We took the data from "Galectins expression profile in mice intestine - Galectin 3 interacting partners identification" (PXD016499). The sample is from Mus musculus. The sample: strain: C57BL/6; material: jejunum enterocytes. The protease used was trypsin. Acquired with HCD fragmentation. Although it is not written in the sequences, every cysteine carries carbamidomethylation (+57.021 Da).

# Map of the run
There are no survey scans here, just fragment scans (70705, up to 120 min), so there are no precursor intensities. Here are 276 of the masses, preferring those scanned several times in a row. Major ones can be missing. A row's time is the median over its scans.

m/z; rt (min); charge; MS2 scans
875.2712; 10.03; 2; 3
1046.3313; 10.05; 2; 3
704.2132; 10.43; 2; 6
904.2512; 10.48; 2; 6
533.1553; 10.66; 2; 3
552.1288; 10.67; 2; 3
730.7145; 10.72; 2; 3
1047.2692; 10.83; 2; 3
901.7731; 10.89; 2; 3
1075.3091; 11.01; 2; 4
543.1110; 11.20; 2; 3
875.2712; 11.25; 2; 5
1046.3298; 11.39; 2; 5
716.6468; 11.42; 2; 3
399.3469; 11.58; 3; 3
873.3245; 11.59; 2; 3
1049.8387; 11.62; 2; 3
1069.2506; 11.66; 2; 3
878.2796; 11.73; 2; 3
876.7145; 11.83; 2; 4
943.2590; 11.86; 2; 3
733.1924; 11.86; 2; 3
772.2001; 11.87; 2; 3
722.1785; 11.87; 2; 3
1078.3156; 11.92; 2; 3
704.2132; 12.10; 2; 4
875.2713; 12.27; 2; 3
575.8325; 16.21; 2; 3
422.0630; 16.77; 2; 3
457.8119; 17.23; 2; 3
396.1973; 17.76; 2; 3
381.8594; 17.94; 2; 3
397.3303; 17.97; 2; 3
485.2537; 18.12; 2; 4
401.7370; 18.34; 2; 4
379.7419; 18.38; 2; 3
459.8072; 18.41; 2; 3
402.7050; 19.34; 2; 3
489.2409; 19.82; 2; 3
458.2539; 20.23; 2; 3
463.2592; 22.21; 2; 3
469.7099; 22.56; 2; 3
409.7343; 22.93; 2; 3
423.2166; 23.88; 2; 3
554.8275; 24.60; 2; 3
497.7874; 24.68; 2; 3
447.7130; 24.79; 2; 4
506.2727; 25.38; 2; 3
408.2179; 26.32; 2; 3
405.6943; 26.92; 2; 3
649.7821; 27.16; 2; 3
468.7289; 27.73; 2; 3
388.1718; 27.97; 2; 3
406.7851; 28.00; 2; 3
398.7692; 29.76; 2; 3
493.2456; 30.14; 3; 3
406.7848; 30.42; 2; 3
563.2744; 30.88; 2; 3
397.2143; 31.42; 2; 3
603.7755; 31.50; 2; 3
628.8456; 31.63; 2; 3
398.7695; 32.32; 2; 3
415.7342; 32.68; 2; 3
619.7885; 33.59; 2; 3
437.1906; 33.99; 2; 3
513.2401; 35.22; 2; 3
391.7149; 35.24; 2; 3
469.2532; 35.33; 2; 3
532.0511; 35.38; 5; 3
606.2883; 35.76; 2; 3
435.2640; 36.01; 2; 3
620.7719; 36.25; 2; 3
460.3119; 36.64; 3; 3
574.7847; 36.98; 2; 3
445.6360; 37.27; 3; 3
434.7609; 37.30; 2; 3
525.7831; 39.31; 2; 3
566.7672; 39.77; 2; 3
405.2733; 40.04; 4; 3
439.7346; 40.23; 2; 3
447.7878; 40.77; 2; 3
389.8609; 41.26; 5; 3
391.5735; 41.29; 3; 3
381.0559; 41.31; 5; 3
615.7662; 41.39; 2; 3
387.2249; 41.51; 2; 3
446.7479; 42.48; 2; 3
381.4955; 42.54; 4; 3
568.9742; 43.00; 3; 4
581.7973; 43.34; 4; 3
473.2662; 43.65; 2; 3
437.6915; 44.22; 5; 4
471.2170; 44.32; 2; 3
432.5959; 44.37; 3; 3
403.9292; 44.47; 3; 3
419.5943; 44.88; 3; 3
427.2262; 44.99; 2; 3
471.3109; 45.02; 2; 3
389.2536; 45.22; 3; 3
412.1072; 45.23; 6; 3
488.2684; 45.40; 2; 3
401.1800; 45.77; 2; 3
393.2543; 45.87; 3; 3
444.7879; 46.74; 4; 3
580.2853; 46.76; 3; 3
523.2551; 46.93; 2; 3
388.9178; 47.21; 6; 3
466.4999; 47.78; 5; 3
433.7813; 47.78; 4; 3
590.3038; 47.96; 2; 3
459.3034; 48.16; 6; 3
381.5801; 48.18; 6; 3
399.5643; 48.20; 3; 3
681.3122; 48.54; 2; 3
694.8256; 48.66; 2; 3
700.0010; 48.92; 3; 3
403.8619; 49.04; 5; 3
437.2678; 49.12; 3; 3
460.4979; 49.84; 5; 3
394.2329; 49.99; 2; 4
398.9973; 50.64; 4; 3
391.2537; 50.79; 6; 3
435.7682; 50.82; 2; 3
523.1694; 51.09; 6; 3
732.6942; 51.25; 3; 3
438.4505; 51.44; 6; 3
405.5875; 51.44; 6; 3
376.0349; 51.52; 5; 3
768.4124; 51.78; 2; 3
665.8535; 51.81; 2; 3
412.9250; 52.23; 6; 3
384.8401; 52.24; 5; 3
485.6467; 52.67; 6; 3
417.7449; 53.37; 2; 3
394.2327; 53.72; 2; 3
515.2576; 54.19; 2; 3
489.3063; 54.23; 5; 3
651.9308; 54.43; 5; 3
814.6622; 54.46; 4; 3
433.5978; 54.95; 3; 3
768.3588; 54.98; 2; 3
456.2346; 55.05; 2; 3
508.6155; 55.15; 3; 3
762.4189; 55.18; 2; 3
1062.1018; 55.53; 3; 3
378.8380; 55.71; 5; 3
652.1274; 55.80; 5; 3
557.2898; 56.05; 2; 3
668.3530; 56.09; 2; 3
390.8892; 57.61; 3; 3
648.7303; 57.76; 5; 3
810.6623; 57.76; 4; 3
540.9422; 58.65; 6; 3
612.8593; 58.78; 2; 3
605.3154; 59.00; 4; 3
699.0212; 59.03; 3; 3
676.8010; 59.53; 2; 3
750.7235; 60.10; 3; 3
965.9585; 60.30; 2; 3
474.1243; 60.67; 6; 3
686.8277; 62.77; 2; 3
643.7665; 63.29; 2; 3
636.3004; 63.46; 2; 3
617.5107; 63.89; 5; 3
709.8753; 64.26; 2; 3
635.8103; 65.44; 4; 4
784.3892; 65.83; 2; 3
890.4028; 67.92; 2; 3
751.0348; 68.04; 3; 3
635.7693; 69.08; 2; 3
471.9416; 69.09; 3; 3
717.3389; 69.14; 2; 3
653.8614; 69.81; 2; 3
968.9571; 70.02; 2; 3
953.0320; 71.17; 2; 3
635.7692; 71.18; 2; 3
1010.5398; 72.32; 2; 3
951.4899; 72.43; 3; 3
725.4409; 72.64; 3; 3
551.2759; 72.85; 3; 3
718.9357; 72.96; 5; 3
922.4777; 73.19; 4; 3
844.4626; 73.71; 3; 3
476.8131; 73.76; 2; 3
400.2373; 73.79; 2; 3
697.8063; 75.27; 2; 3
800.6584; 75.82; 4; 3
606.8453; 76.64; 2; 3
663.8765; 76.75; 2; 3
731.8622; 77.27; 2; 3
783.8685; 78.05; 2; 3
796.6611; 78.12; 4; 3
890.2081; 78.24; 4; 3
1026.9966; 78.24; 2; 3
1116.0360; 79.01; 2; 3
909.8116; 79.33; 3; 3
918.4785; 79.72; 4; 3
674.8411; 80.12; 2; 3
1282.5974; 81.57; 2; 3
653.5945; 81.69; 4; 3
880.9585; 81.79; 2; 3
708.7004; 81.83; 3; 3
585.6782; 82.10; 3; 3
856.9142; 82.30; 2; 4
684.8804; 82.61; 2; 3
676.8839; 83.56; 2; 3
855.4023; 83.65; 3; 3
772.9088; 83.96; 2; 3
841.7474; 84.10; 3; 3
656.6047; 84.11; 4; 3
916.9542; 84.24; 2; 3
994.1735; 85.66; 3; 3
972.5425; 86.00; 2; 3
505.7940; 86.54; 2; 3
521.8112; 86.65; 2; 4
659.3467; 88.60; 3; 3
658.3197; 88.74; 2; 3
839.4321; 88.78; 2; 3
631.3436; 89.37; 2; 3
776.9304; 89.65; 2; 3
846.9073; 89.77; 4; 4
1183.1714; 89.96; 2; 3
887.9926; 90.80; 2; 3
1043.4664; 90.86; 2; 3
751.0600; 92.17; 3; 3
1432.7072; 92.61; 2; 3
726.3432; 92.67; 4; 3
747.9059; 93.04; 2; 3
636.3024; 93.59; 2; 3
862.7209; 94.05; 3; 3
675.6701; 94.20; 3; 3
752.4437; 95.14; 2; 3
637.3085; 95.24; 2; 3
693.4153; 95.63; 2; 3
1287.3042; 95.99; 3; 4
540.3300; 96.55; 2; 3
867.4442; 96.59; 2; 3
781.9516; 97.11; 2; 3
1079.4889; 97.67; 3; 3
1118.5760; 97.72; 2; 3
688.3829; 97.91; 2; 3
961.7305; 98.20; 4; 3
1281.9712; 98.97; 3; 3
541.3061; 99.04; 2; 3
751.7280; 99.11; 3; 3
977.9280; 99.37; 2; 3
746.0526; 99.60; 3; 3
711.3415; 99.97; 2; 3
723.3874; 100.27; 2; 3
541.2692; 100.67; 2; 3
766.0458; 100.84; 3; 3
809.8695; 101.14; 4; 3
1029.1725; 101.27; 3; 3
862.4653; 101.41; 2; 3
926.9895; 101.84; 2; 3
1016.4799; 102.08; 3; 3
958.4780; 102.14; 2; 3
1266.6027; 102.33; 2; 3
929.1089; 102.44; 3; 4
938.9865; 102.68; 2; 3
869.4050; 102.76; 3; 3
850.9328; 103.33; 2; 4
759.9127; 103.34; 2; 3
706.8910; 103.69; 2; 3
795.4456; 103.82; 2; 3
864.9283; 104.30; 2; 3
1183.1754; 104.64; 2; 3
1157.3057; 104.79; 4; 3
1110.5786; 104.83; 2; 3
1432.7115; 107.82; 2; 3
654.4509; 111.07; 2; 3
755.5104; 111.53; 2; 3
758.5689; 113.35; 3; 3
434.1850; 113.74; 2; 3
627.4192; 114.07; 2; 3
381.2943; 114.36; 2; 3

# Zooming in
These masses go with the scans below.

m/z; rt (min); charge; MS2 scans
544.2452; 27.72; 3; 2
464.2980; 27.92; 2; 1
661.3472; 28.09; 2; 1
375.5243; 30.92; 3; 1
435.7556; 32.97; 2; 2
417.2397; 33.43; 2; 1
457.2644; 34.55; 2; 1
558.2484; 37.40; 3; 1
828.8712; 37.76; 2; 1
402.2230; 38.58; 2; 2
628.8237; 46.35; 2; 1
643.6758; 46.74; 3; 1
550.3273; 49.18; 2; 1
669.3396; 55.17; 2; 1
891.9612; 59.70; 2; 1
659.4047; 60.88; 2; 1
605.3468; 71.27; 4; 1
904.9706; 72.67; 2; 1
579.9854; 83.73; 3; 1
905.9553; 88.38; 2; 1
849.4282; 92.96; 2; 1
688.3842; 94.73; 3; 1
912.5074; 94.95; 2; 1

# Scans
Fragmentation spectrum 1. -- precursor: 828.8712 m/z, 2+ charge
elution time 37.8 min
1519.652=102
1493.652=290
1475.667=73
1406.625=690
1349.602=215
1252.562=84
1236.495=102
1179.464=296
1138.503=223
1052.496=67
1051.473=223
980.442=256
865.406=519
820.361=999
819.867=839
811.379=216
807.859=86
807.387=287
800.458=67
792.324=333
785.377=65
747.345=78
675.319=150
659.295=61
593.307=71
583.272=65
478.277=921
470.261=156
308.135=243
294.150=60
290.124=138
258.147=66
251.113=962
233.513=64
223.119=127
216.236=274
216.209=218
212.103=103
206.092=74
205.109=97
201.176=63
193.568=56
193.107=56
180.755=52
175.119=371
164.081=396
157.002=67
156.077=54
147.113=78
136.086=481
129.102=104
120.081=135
ID: [Delta:H(2)C(2)]-HSGPNSADSANDGFVR
Estimated probability: 0.85
Other contenders: something unlisted (confidence 0.15)
Assignments: immonium F 120.08; a1 136.09; b1 164.08; y1 175.12; int(PN) 212.10; a2 223.12; b2 251.11; b3-H2O 290.12; b3 308.14; y4 478.28; y5 593.31; b7-H2O 659.30; y15 2+ 747.35; b8 792.32; precursor-H2O 2+ 819.87; precursor-NH3 2+ 820.36; y8 865.41; y9 980.44; y10 1051.47; y11 1138.50; b12 1179.46; b13 1236.50; y12 1252.56; y13 1349.60; y14 1406.63; y15-H2O 1475.67; y15 1493.65

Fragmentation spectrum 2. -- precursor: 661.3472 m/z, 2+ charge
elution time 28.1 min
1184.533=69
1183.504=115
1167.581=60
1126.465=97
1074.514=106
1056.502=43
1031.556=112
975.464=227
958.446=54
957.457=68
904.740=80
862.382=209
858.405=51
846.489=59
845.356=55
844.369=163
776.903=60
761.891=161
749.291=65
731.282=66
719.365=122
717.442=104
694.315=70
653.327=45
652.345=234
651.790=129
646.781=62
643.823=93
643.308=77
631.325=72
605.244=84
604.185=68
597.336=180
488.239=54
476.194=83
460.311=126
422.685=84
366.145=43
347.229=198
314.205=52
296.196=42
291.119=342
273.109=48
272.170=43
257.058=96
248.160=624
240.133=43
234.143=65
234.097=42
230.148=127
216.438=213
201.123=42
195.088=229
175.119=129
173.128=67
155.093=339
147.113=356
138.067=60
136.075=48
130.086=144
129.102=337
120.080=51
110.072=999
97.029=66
ID: HH[Oxidation]GQEGSILVTK
Estimated probability: 0.50
Other contenders: H[Oxidation]HGQEGSILVTK (confidence 0.20); something unlisted (confidence 0.30)
Assignments (top candidate): immonium H 110.07; y1-H2O 129.10; y1-NH3 130.09; y1 147.11; int(SI-CO) 173.13; int(SI) 201.12; y2-H2O 230.15; y2 248.16; b2-H2O 273.11; b2 291.12; int(SIL-H2O) 296.20; int(SIL) 314.21; y3 347.23; b7-H2O 2+ 366.15; b8-H2O 2+ 422.69; y4 460.31; b4 476.19; b9 2+ 488.24; b5 605.24; precursor-H2O 2+ 652.35; y7 717.44; b7-H2O 731.28; b7 749.29; b8-H2O 844.37; b8-NH3 845.36; y8 846.49; b8 862.38; b9-H2O 957.46; b9-NH3 958.45; b9 975.46; y10 1031.56; b10-H2O 1056.50; b10 1074.51; y11-NH3 1167.58

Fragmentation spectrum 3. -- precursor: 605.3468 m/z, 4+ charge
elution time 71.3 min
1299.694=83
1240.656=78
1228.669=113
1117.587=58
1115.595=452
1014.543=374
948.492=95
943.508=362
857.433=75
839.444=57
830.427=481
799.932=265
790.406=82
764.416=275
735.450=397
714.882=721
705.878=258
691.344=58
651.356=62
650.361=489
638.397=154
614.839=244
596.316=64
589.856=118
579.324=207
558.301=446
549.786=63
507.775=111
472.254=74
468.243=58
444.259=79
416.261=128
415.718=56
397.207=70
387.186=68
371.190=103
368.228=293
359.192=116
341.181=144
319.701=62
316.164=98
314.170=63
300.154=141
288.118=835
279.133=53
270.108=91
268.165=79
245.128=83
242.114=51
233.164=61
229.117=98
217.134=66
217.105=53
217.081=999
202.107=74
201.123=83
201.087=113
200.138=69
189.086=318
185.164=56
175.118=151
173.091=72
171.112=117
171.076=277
ID: DTKAGVHTFLGIPFAKPPVGPLR
Estimated probability: 0.90
Assignments: b3 2+ 173.09; y1 175.12; a2 189.09; b2 217.08; int(GIP) 268.17; int(PFA) 316.16; y6 2+ 319.70; y7 2+ 368.23; int(PFAK) 444.26; y11 2+ 589.86; y6 638.40; b7-H2O 691.34; y7 735.45; b12 1240.66
Probable second peptide in the scan: TDAVEALTALNHYQIR (3+), giving b3 288.12; b4 387.19; y3 416.26; y4 579.32; y6 830.43; y7 943.51; y8 1014.54; y9 1115.60; y10 1228.67

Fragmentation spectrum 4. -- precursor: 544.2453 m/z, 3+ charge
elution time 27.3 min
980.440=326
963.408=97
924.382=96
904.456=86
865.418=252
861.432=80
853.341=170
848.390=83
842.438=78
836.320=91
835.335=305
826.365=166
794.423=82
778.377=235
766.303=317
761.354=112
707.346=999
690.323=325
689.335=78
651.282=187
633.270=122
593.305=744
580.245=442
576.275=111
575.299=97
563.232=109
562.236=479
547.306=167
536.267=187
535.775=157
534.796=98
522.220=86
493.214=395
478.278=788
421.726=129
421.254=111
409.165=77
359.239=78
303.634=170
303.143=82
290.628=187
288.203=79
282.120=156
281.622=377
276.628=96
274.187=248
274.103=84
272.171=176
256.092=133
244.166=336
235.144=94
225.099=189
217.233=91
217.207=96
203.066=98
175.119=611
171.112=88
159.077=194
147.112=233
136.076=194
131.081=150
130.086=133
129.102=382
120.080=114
Against scan 1, this peptide measures about 26.01 Da lighter. Shared peaks include scan 1's y1, y4, y5, y8 and y9. Shifted by that mass: that scan's b2 to 225.10, b3 to 282.12, b8 to 766.30.
ID: HSGPNSADSANDGFVR
Estimated probability: 0.99
Assignments: immonium F 120.08; int(SA-CO) 131.08; int(SA) 159.08; y1 175.12; int(DS) 203.07; b2 225.10; int(SAD-H2O) 256.09; int(SAD) 274.10; y2 274.19; b6-H2O 2+ 281.62; b3 282.12; b6 2+ 290.63; y3 421.25; y4 478.28; b5 493.21; b6-H2O 562.24; y5-H2O 575.30; y5-NH3 576.28; b6 580.25; y5 593.31; b7-H2O 633.27; b7 651.28; y6-H2O 689.34; y6-NH3 690.32; y6 707.35; y7-NH3 761.35; b8 766.30; y7 778.38; b9-H2O 835.34; b9-NH3 836.32; y8-NH3 848.39; b9 853.34; y8 865.42; b10 924.38; y9-NH3 963.41; y9 980.44

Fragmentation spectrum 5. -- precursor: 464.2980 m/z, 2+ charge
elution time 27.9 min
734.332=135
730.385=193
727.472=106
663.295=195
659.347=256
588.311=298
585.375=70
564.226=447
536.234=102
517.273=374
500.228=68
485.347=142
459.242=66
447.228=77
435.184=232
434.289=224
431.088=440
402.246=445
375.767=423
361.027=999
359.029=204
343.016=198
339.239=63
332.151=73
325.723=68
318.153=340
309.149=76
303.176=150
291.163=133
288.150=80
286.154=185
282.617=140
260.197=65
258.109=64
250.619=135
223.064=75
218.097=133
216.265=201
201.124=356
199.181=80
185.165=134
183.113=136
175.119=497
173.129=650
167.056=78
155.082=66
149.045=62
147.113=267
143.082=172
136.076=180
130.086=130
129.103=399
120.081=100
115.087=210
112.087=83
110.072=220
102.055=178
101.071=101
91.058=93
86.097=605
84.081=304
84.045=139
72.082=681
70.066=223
ID: TVIEPLKK
Estimated probability: 0.30
Other contenders: something unlisted (confidence 0.70)
Assignments: immonium P 70.07; immonium V 72.08; immonium E-H2O 84.05; immonium K-NH3 84.08; immonium L/I 86.10; immonium E 102.06; y1-H2O 129.10; y1-NH3 130.09; y1 147.11; a2 173.13; b2-H2O 183.11; b2 201.12; int(PLK) 339.24; y4 485.35; y6 727.47
Probable second peptide in the scan: RMM[Oxidation]EVAAADVQR (3+), giving y1 175.12; b2 288.15; y2 303.18; y3 402.25; b3 435.18; y4 517.27; b4 564.23; y5 588.31; y6 659.35; b5 663.30; y7 730.39; b6 734.33

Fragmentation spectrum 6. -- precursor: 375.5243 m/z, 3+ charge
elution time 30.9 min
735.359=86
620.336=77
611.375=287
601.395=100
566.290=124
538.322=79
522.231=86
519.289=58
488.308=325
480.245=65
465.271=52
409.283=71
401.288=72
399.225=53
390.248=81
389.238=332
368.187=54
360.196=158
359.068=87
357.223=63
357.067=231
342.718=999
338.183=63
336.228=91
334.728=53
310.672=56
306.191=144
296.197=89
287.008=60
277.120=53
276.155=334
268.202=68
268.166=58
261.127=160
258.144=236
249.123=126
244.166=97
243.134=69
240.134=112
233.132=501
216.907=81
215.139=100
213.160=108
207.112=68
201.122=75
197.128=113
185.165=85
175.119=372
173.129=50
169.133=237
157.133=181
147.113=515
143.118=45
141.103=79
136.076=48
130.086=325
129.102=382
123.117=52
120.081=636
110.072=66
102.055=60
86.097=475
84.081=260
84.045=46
ID: FELDTSERK
Estimated probability: 0.95
Assignments: immonium E-H2O 84.05; immonium K-NH3 84.08; immonium L/I 86.10; immonium E 102.06; immonium F 120.08; y1-H2O 129.10; y1-NH3 130.09; y1 147.11; a2 249.12; b2 277.12; y5 2+ 310.67; y6 2+ 368.19; y8-H2O 2+ 480.25; y4 519.29; y5 620.34; y6 735.36

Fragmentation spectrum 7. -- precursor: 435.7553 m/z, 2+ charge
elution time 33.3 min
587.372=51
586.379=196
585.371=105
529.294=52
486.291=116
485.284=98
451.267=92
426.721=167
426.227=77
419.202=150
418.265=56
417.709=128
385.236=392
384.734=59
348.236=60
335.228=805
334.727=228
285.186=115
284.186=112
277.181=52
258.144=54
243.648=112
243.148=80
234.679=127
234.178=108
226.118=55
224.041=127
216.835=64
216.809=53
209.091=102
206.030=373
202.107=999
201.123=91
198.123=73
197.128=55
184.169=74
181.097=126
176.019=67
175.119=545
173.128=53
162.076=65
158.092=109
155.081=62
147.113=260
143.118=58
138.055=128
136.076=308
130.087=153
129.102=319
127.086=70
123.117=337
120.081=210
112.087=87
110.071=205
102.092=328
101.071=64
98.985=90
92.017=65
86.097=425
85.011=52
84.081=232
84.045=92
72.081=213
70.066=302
ID: [Delta:H(2)C(2)]-QAVQASIK
Estimated probability: 0.45
Other contenders: something unlisted (confidence 0.55)
Assignments: immonium V 72.08; immonium Q-NH3 84.05; immonium K-NH3 84.08; immonium L/I 86.10; immonium Q 101.07; a1 127.09; y1-H2O 129.10; y1-NH3 130.09; y1 147.11; b1 155.08; a2 198.12; y4-NH3 2+ 201.12; b2-NH3 209.09; b2 226.12; y4 418.27; y5-NH3 529.29

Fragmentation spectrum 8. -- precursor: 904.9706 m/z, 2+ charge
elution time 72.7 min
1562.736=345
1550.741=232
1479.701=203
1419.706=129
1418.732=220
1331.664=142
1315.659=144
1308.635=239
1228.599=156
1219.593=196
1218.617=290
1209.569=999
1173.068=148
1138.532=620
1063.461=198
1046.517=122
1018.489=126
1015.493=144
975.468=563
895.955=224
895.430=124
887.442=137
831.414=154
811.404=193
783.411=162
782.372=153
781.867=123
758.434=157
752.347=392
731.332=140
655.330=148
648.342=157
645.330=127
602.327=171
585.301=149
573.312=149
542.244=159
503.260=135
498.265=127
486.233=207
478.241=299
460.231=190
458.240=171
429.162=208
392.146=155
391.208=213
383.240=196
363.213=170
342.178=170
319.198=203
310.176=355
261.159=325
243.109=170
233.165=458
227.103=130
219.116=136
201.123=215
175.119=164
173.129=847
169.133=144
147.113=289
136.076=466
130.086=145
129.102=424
ID: [Delta:H(2)C(2)]-VAGHSLGYGFVNYVTAK
Estimated probability: 0.65
Other contenders: something unlisted (confidence 0.35)
Assignments: y1-H2O 129.10; y1-NH3 130.09; immonium Y 136.08; y1 147.11; a2 169.13; y2-NH3 201.12; y3 319.20; a4 363.21; b4 391.21; b5-H2O 460.23; b5 478.24; b6-H2O 573.31; b7 648.34; a8 783.41; b8 811.40; precursor-H2O 2+ 895.96; b10 1015.49; y11 1218.62; b12 1228.60; y13 1418.73

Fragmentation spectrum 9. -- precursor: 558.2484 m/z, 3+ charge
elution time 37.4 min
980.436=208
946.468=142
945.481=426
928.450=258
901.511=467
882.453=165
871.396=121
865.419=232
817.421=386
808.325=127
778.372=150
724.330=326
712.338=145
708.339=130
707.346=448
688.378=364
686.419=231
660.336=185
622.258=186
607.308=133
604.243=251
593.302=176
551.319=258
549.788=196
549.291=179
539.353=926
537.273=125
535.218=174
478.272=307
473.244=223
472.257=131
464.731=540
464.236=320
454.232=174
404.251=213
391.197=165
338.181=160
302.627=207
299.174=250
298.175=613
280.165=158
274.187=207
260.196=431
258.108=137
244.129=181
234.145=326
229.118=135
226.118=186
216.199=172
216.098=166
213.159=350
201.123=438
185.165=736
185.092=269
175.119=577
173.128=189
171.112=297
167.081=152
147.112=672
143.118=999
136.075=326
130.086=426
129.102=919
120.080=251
Relative to scan 4, this peptide measures about 42.01 Da heavier. Recurring here: that scan's y1, y2, y4, y5, y6, y7, y8 and y9. Moved by the same mass: scan 4's b5 to 535.22, b6 to 622.26, b8 to 808.33.
ID: [Acetyl]-HSGPNSADSANDGFVR
Estimated probability: 0.80
Other contenders: something unlisted (confidence 0.20)
Assignments: immonium F 120.08; y1 175.12; y2 274.19; b6-H2O 2+ 302.63; y4 478.27; b5 535.22; y5 593.30; b6-H2O 604.24; b6 622.26; y6 707.35; y7 778.37; b8 808.33; y8 865.42; y9 980.44

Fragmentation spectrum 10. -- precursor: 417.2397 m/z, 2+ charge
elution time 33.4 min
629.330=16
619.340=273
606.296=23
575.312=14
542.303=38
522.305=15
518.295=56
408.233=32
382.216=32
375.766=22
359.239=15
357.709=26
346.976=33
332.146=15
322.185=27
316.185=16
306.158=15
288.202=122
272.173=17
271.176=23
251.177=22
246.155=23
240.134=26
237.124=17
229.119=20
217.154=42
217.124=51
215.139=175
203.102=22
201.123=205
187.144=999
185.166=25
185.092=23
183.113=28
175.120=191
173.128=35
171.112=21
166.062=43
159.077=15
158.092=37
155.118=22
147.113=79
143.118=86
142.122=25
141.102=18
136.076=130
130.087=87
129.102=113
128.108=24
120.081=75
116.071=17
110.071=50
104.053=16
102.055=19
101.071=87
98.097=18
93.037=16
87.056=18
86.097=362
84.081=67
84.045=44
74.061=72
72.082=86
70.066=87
ID: TLTTELR
Estimated probability: 0.70
Other contenders: something unlisted (confidence 0.30)
Assignments: a1 74.06; immonium E-H2O 84.05; immonium L/I 86.10; immonium E 102.06; y1-NH3 158.09; y1 175.12; int(TT-H2O) 185.09; a2 187.14; int(TT) 203.10; b2 215.14; y2-NH3 271.18; y2 288.20; b3 316.19; int(TTE) 332.15; y6-H2O 2+ 357.71; precursor-H2O 2+ 408.23; y4 518.30; y5 619.34

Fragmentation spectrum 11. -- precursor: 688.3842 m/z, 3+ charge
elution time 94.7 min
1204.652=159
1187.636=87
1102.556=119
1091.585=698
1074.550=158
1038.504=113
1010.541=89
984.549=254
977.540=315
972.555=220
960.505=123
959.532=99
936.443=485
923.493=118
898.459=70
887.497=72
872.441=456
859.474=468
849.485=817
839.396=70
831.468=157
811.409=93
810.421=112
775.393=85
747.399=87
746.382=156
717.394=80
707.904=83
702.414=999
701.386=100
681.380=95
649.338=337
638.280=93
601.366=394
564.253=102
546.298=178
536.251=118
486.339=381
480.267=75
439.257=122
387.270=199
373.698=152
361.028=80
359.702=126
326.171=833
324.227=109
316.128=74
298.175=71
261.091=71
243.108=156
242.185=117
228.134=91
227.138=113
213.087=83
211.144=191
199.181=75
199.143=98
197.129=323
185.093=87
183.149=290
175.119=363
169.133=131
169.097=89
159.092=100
ID: LKEMFPIINQFTDVLVR
Estimated probability: 0.99
Assignments: y1 175.12; int(PI-CO) 183.15; int(PI) 211.14; int(IN) 228.13; b2 242.19; int(NQ) 243.11; int(EM) 261.09; int(PII) 324.23; b6 2+ 373.70; y3 387.27; y8-H2O 2+ 480.27; y4 486.34; int(KEMF) 536.25; y9 2+ 546.30; y5 601.37; b5 649.34; y6 702.41; y12 2+ 707.90; b6 746.38; y7-H2O 831.47; y7 849.49; b7 859.47; y8-H2O 959.53; y8-NH3 960.51; b8 972.56; y8 977.54; y9-NH3 1074.55; y9 1091.59; y10-NH3 1187.64; y10 1204.65

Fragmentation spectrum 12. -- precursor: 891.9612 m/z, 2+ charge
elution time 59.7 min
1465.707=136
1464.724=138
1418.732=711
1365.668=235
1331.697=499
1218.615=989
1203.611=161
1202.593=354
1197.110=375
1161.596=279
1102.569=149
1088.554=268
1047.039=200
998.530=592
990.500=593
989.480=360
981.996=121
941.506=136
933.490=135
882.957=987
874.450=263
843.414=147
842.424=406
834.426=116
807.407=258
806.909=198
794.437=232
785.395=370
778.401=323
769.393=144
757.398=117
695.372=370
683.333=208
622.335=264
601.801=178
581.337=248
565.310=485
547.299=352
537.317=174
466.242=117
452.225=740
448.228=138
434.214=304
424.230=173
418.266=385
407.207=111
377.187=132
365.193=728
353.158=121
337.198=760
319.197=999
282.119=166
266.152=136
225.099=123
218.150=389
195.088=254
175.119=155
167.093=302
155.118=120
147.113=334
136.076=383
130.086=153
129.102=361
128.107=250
ID: VAGHSLGYGFVNYVTAK
Estimated probability: 0.99
Assignments: y1-H2O 129.10; y1-NH3 130.09; immonium Y 136.08; y1 147.11; int(GH-CO) 167.09; int(GH) 195.09; y2 218.15; int(HS) 225.10; int(GHS) 282.12; y3 319.20; a4 337.20; int(AGHS) 353.16; b4 365.19; y4 418.27; a5 424.23; b5-H2O 434.21; b5 452.23; a6 537.32; b6-H2O 547.30; b6 565.31; b12 2+ 601.80; b7 622.34; b13 2+ 683.33; y6 695.37; a8 757.40; y14-H2O 2+ 769.39; y14 2+ 778.40; b8 785.40; y7 794.44; y15 2+ 806.91; y15 2+ M+1 807.41; b9 842.42; precursor-H2O 2+ 882.96; y8 941.51; b10 989.48; y9 998.53; b11 1088.55; y10 1161.60; b12 1202.59; y11 1218.62; y12 1331.70; b13 1365.67; y13 1418.73; b14 1464.72

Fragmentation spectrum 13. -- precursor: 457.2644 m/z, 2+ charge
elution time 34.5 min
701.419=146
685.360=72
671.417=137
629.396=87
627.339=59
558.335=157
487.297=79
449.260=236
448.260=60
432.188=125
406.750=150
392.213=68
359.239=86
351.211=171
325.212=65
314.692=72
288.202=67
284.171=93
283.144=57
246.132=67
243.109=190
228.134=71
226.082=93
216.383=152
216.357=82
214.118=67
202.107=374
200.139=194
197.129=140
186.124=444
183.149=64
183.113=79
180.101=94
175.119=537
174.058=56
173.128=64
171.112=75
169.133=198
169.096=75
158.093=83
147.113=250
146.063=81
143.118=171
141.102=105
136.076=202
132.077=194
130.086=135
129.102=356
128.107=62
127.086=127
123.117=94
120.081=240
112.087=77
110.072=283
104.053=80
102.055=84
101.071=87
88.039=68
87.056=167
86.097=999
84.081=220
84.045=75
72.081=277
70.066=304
ID: NQLAQALR
Estimated probability: 0.99
Assignments: immonium Q-NH3 84.05; immonium L/I 86.10; a1 87.06; immonium Q 101.07; immonium R-NH3 112.09; y1-NH3 158.09; y1 175.12; b2-NH3 226.08; b2 243.11; y2 288.20; y3 359.24; precursor-H2O 2+ 448.26; y4 487.30; y5 558.34; y6 671.42

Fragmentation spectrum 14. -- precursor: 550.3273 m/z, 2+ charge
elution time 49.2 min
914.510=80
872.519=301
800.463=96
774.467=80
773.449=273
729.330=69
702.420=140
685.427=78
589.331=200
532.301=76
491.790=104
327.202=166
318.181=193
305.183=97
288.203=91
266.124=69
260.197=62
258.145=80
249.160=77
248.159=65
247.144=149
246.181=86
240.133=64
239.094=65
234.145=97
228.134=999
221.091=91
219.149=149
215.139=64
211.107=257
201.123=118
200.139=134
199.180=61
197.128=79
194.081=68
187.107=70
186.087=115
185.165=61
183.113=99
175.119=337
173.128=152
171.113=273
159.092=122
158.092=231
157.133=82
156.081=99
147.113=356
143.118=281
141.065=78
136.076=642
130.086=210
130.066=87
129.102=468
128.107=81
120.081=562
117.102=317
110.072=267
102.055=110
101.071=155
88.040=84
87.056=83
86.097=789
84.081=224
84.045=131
ID: VQVALGNIASK
Estimated probability: 0.99
Assignments: immonium Q-NH3 84.05; immonium K-NH3 84.08; immonium L/I 86.10; immonium N 87.06; immonium Q 101.07; y1-H2O 129.10; y1-NH3 130.09; y1 147.11; a2 200.14; b2-NH3 211.11; b2 228.13; y2 234.15; y5-NH3 2+ 258.15; y3 305.18; b3 327.20; y10-H2O 2+ 491.79; y6 589.33; y7 702.42; y8 773.45; y9 872.52

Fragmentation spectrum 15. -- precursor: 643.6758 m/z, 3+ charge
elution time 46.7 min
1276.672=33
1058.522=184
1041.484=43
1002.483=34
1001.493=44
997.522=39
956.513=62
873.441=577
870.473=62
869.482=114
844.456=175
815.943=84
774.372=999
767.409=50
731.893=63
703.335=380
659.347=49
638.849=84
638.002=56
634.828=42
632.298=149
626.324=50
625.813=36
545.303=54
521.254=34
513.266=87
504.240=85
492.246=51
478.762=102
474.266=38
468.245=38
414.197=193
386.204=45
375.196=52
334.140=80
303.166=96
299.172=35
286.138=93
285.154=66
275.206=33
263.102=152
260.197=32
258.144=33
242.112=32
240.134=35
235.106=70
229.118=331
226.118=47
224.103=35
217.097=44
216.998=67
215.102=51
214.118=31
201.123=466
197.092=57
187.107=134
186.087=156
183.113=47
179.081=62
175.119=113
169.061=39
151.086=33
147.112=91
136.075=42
ID: [Acetyl]-QAGPASVPLRTEEEFKK
Estimated probability: 0.40
Other contenders: something unlisted (confidence 0.60)
Assignments: y1 147.11; a2 214.12; b2-H2O 224.10; b2 242.11; y2 275.21; precursor-NH3 3+ 638.00; y10 2+ 638.85; y12 2+ 731.89; y13 2+ 767.41; y14 2+ 815.94; y15 2+ 844.46; y10 1276.67

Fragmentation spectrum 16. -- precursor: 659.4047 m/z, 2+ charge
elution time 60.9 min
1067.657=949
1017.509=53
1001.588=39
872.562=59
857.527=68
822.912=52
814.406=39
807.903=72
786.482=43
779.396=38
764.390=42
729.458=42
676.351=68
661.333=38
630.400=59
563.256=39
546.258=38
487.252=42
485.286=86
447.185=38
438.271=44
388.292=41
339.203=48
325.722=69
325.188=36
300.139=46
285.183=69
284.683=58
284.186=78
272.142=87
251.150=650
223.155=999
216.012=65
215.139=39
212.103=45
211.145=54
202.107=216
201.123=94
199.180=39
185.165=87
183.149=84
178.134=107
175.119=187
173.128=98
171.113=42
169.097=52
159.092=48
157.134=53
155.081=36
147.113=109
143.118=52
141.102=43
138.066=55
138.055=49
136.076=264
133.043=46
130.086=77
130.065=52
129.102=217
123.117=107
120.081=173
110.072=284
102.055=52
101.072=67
ID: HIPIQVILATGR
Estimated probability: 0.90
Assignments: immonium Q 101.07; immonium H 110.07; y1 175.12; int(IP-CO) 183.15; int(IP) 211.15; a2 223.16; b2 251.15; int(PIQ) 339.20; int(PIQV) 438.27; y6 630.40; y7 729.46; y8 857.53; y10 1067.66

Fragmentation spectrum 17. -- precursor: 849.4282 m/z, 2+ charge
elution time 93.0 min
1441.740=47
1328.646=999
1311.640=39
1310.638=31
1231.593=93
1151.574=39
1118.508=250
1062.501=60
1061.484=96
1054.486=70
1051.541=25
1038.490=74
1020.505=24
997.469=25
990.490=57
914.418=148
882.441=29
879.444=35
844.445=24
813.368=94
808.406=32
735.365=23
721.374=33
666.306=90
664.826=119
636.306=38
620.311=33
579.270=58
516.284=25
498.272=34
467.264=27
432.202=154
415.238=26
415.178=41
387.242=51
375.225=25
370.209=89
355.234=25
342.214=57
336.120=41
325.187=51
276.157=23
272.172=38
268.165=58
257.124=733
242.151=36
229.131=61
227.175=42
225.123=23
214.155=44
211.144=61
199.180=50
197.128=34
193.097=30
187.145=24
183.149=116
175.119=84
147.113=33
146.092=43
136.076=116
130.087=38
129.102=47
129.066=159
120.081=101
ID: GAQLPLGFTFSFPCR
Estimated probability: 0.99
Assignments: immonium F 120.08; b2 129.07; y1 175.12; int(LP-CO) 183.15; int(LP) 211.14; int(QL-CO) 214.16; a3 229.13; int(QL) 242.15; b3 257.12; int(PLG) 268.17; a4 342.21; b4 370.21; y3-NH3 415.18; y3 432.20; b5 467.26; int(PLGFT) 516.28; y4 579.27; y11 2+ 664.83; y5 666.31; y12 2+ 721.37; y6 813.37; y7 914.42; y8 1061.48; y9 1118.51; y10 1231.59; y11-H2O 1310.64; y11-H2O M+1 1311.64; y11 1328.65; y12 1441.74
Probable second peptide in the scan: ILQSSSEVGYDAMLGDFVNM[Oxidation]VEK (3+), giving y1 147.11; b2 227.18; y2 276.16; b3 355.23; y3 375.23; y5 636.31; y6 735.37; b8 844.45; y7 882.44; y8 997.47; y9 1054.49

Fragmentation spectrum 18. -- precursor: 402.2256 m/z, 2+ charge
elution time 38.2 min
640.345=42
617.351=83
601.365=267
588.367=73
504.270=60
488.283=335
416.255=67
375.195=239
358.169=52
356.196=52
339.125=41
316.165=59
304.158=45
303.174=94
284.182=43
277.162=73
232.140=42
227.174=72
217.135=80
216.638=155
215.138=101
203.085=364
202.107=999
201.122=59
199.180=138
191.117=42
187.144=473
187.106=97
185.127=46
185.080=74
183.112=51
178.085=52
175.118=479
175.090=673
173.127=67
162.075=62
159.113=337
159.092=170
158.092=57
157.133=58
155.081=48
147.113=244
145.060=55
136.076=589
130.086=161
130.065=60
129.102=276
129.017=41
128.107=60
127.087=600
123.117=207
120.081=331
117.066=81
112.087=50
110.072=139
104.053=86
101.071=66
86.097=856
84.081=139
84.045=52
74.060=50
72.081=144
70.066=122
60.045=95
ID: AMILAER
Estimated probability: 0.98
Assignments: immonium E-H2O 84.05; immonium L/I 86.10; immonium M 104.05; immonium R-NH3 112.09; y1-NH3 158.09; a2 175.09; y1 175.12; b2 203.09; y2 304.16; b3 316.17; y3-NH3 358.17; y3 375.20; y4 488.28; y5 601.37

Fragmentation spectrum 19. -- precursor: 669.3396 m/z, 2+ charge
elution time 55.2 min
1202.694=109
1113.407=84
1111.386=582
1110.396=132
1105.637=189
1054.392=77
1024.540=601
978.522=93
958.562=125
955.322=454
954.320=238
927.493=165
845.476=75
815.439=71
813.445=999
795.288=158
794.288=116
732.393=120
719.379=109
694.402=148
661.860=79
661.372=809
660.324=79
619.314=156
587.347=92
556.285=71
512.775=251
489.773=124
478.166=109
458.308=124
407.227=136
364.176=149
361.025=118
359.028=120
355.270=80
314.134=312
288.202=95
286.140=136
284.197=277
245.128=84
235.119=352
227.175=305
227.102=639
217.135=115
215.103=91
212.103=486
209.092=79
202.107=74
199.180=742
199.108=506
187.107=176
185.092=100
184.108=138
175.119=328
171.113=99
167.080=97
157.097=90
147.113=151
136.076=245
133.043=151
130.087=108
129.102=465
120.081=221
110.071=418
ID: [Delta:H(2)C(2)]-EASPNPEEGIIR
Estimated probability: 0.55
Other contenders: something unlisted (confidence 0.45)
Assignments: y1 175.12; a2 199.11; b2-H2O 209.09; b2 227.10; int(GII) 284.20; a3 286.14; y2 288.20; b3 314.13; y7 2+ 407.23; y4 458.31; y9 2+ 512.78; y10 2+ 556.29; y5 587.35; y7 813.45; y8 927.49; y9 1024.54

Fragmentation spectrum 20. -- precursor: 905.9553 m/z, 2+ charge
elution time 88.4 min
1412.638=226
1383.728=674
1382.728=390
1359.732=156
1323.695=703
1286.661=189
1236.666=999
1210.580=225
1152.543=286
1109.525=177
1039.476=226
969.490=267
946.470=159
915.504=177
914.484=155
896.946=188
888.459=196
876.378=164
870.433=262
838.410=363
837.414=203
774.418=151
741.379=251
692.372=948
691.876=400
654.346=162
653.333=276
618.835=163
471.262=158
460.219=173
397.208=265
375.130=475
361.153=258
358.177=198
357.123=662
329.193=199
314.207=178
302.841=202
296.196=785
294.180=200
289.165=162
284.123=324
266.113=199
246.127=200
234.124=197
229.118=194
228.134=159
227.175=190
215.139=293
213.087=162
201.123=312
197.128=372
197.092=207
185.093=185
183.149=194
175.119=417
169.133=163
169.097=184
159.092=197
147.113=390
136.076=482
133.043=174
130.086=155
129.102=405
ID: [Acetyl]-ATCISPGLVETQFAFK
Estimated probability: 0.85
Other contenders: something unlisted (confidence 0.15)
Assignments: y1-H2O 129.10; y1-NH3 130.09; immonium C(cam) 133.04; y1 147.11; b2-H2O 197.09; y2 294.18; b3-H2O 357.12; int(CIS) 361.15; b3 375.13; y11 2+ 618.84; y12-H2O 2+ 653.33; y6 741.38; y7 870.43; precursor-H2O 2+ 896.95; y8 969.49; y11 1236.67; y12 1323.70

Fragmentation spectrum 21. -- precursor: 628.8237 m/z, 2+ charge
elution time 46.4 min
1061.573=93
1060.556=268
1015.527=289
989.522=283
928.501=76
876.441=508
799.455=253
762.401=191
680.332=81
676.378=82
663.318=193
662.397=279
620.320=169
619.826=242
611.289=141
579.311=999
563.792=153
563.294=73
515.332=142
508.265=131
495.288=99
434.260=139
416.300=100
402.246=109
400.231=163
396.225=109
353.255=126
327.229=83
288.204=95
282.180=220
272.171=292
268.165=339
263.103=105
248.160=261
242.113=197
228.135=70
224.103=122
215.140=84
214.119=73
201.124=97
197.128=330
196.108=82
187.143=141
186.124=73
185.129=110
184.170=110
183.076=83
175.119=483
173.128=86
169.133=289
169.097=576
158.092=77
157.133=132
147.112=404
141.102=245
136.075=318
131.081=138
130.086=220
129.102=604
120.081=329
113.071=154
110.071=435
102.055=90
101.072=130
ID: [Acetyl]-AQSEHFINLR
Estimated probability: 0.90
Assignments: immonium Q 101.07; immonium E 102.06; immonium H 110.07; immonium F 120.08; y1-NH3 158.09; y1 175.12; a2 214.12; b2-H2O 224.10; b2 242.11; y2 288.20; y6 2+ 400.23; y3 402.25; y8 2+ 508.27; y4 515.33; y9-H2O 2+ 563.29; y9-NH3 2+ 563.79; precursor-H2O 2+ 619.83; y5 662.40; y6 799.46; y7 928.50; y8 1015.53

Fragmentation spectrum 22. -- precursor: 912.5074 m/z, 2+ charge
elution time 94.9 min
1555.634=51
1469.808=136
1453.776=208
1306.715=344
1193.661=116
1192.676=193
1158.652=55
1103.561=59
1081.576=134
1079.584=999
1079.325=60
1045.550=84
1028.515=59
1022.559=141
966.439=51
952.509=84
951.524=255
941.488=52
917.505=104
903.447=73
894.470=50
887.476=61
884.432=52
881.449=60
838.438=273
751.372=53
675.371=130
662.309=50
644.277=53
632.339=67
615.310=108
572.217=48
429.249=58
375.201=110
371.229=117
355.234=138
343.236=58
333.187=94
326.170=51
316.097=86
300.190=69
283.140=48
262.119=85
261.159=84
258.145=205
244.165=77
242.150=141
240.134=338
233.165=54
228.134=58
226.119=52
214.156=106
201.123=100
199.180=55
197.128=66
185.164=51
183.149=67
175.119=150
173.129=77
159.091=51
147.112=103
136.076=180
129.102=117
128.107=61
ID: ASVLFNIGALYTQIGTR
Estimated probability: 0.99
Assignments: immonium Y 136.08; y1 175.12; int(QI-CO) 214.16; int(NI) 228.13; int(LF-CO) 233.17; b3-H2O 240.13; int(QI) 242.15; b3 258.15; int(LF) 261.16; int(FN) 262.12; int(SVL) 300.19; y3 333.19; a4 343.24; int(IGAL) 355.23; b4 371.23; int(LFN) 375.20; y4-NH3 429.25; b6-NH3 615.31; b6 632.34; y6 675.37; y7 838.44; y8 951.52; y9 1022.56; y10 1079.58; y11 1192.68; y12 1306.72; y13 1453.78
Probable second peptide in the scan: RNDFQLIGIQDGYLSLLQDSGEVR (3+), giving y6 662.31; b7 887.48; y8 903.45; y10 1103.56

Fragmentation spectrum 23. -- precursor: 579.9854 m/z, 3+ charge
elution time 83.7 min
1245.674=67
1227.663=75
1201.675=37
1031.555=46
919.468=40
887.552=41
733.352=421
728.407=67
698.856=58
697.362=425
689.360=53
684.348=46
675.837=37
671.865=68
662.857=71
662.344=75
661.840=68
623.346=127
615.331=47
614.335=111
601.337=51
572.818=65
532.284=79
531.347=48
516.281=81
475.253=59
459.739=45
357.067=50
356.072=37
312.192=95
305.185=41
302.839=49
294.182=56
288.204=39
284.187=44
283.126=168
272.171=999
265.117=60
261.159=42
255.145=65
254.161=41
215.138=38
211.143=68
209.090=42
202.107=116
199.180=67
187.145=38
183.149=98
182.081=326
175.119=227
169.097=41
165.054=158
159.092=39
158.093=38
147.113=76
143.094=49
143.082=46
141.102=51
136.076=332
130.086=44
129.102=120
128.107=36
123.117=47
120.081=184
ID: KEEDRLFILTPLTY
Estimated probability: 0.99
Assignments: immonium F 120.08; immonium Y 136.08; y1 182.08; y2-H2O 265.12; y2 283.13; int(LTP-H2O) 294.18; int(LTP) 312.19; b7 2+ 459.74; y4-H2O 475.25; b8 2+ 516.28; int(DRLF) 532.28; b9 2+ 572.82; b10-H2O 2+ 614.34; b10 2+ 623.35; b11-H2O 2+ 662.86; b11 2+ 671.87; b12 2+ 728.41; b8 1031.56; b10-H2O 1227.66; b10 1245.67

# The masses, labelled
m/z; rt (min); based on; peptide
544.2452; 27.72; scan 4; HSGPNSADSANDGFVR
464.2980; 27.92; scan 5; TVIEPLKK (only a guess)
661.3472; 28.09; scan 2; HH[Oxidation]GQEGSILVTK (uncertain)
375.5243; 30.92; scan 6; FELDTSERK
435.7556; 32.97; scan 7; [Delta:H(2)C(2)]-QAVQASIK (only a guess)
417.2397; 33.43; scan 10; TLTTELR (uncertain)
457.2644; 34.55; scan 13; NQLAQALR
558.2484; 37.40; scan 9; [Acetyl]-HSGPNSADSANDGFVR (uncertain)
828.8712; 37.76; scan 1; [Delta:H(2)C(2)]-HSGPNSADSANDGFVR
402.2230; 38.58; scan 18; AMILAER
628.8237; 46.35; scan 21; [Acetyl]-AQSEHFINLR
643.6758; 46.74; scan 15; [Acetyl]-QAGPASVPLRTEEEFKK (only a guess)
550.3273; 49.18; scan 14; VQVALGNIASK
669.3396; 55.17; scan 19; [Delta:H(2)C(2)]-EASPNPEEGIIR (uncertain)
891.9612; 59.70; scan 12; VAGHSLGYGFVNYVTAK
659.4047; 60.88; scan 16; HIPIQVILATGR
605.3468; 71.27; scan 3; DTKAGVHTFLGIPFAKPPVGPLR
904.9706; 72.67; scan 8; [Delta:H(2)C(2)]-VAGHSLGYGFVNYVTAK (uncertain)
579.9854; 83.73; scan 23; KEEDRLFILTPLTY
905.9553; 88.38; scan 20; [Acetyl]-ATCISPGLVETQFAFK
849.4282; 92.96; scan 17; GAQLPLGFTFSFPCR
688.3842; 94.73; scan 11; LKEMFPIINQFTDVLVR
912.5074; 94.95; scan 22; ASVLFNIGALYTQIGTR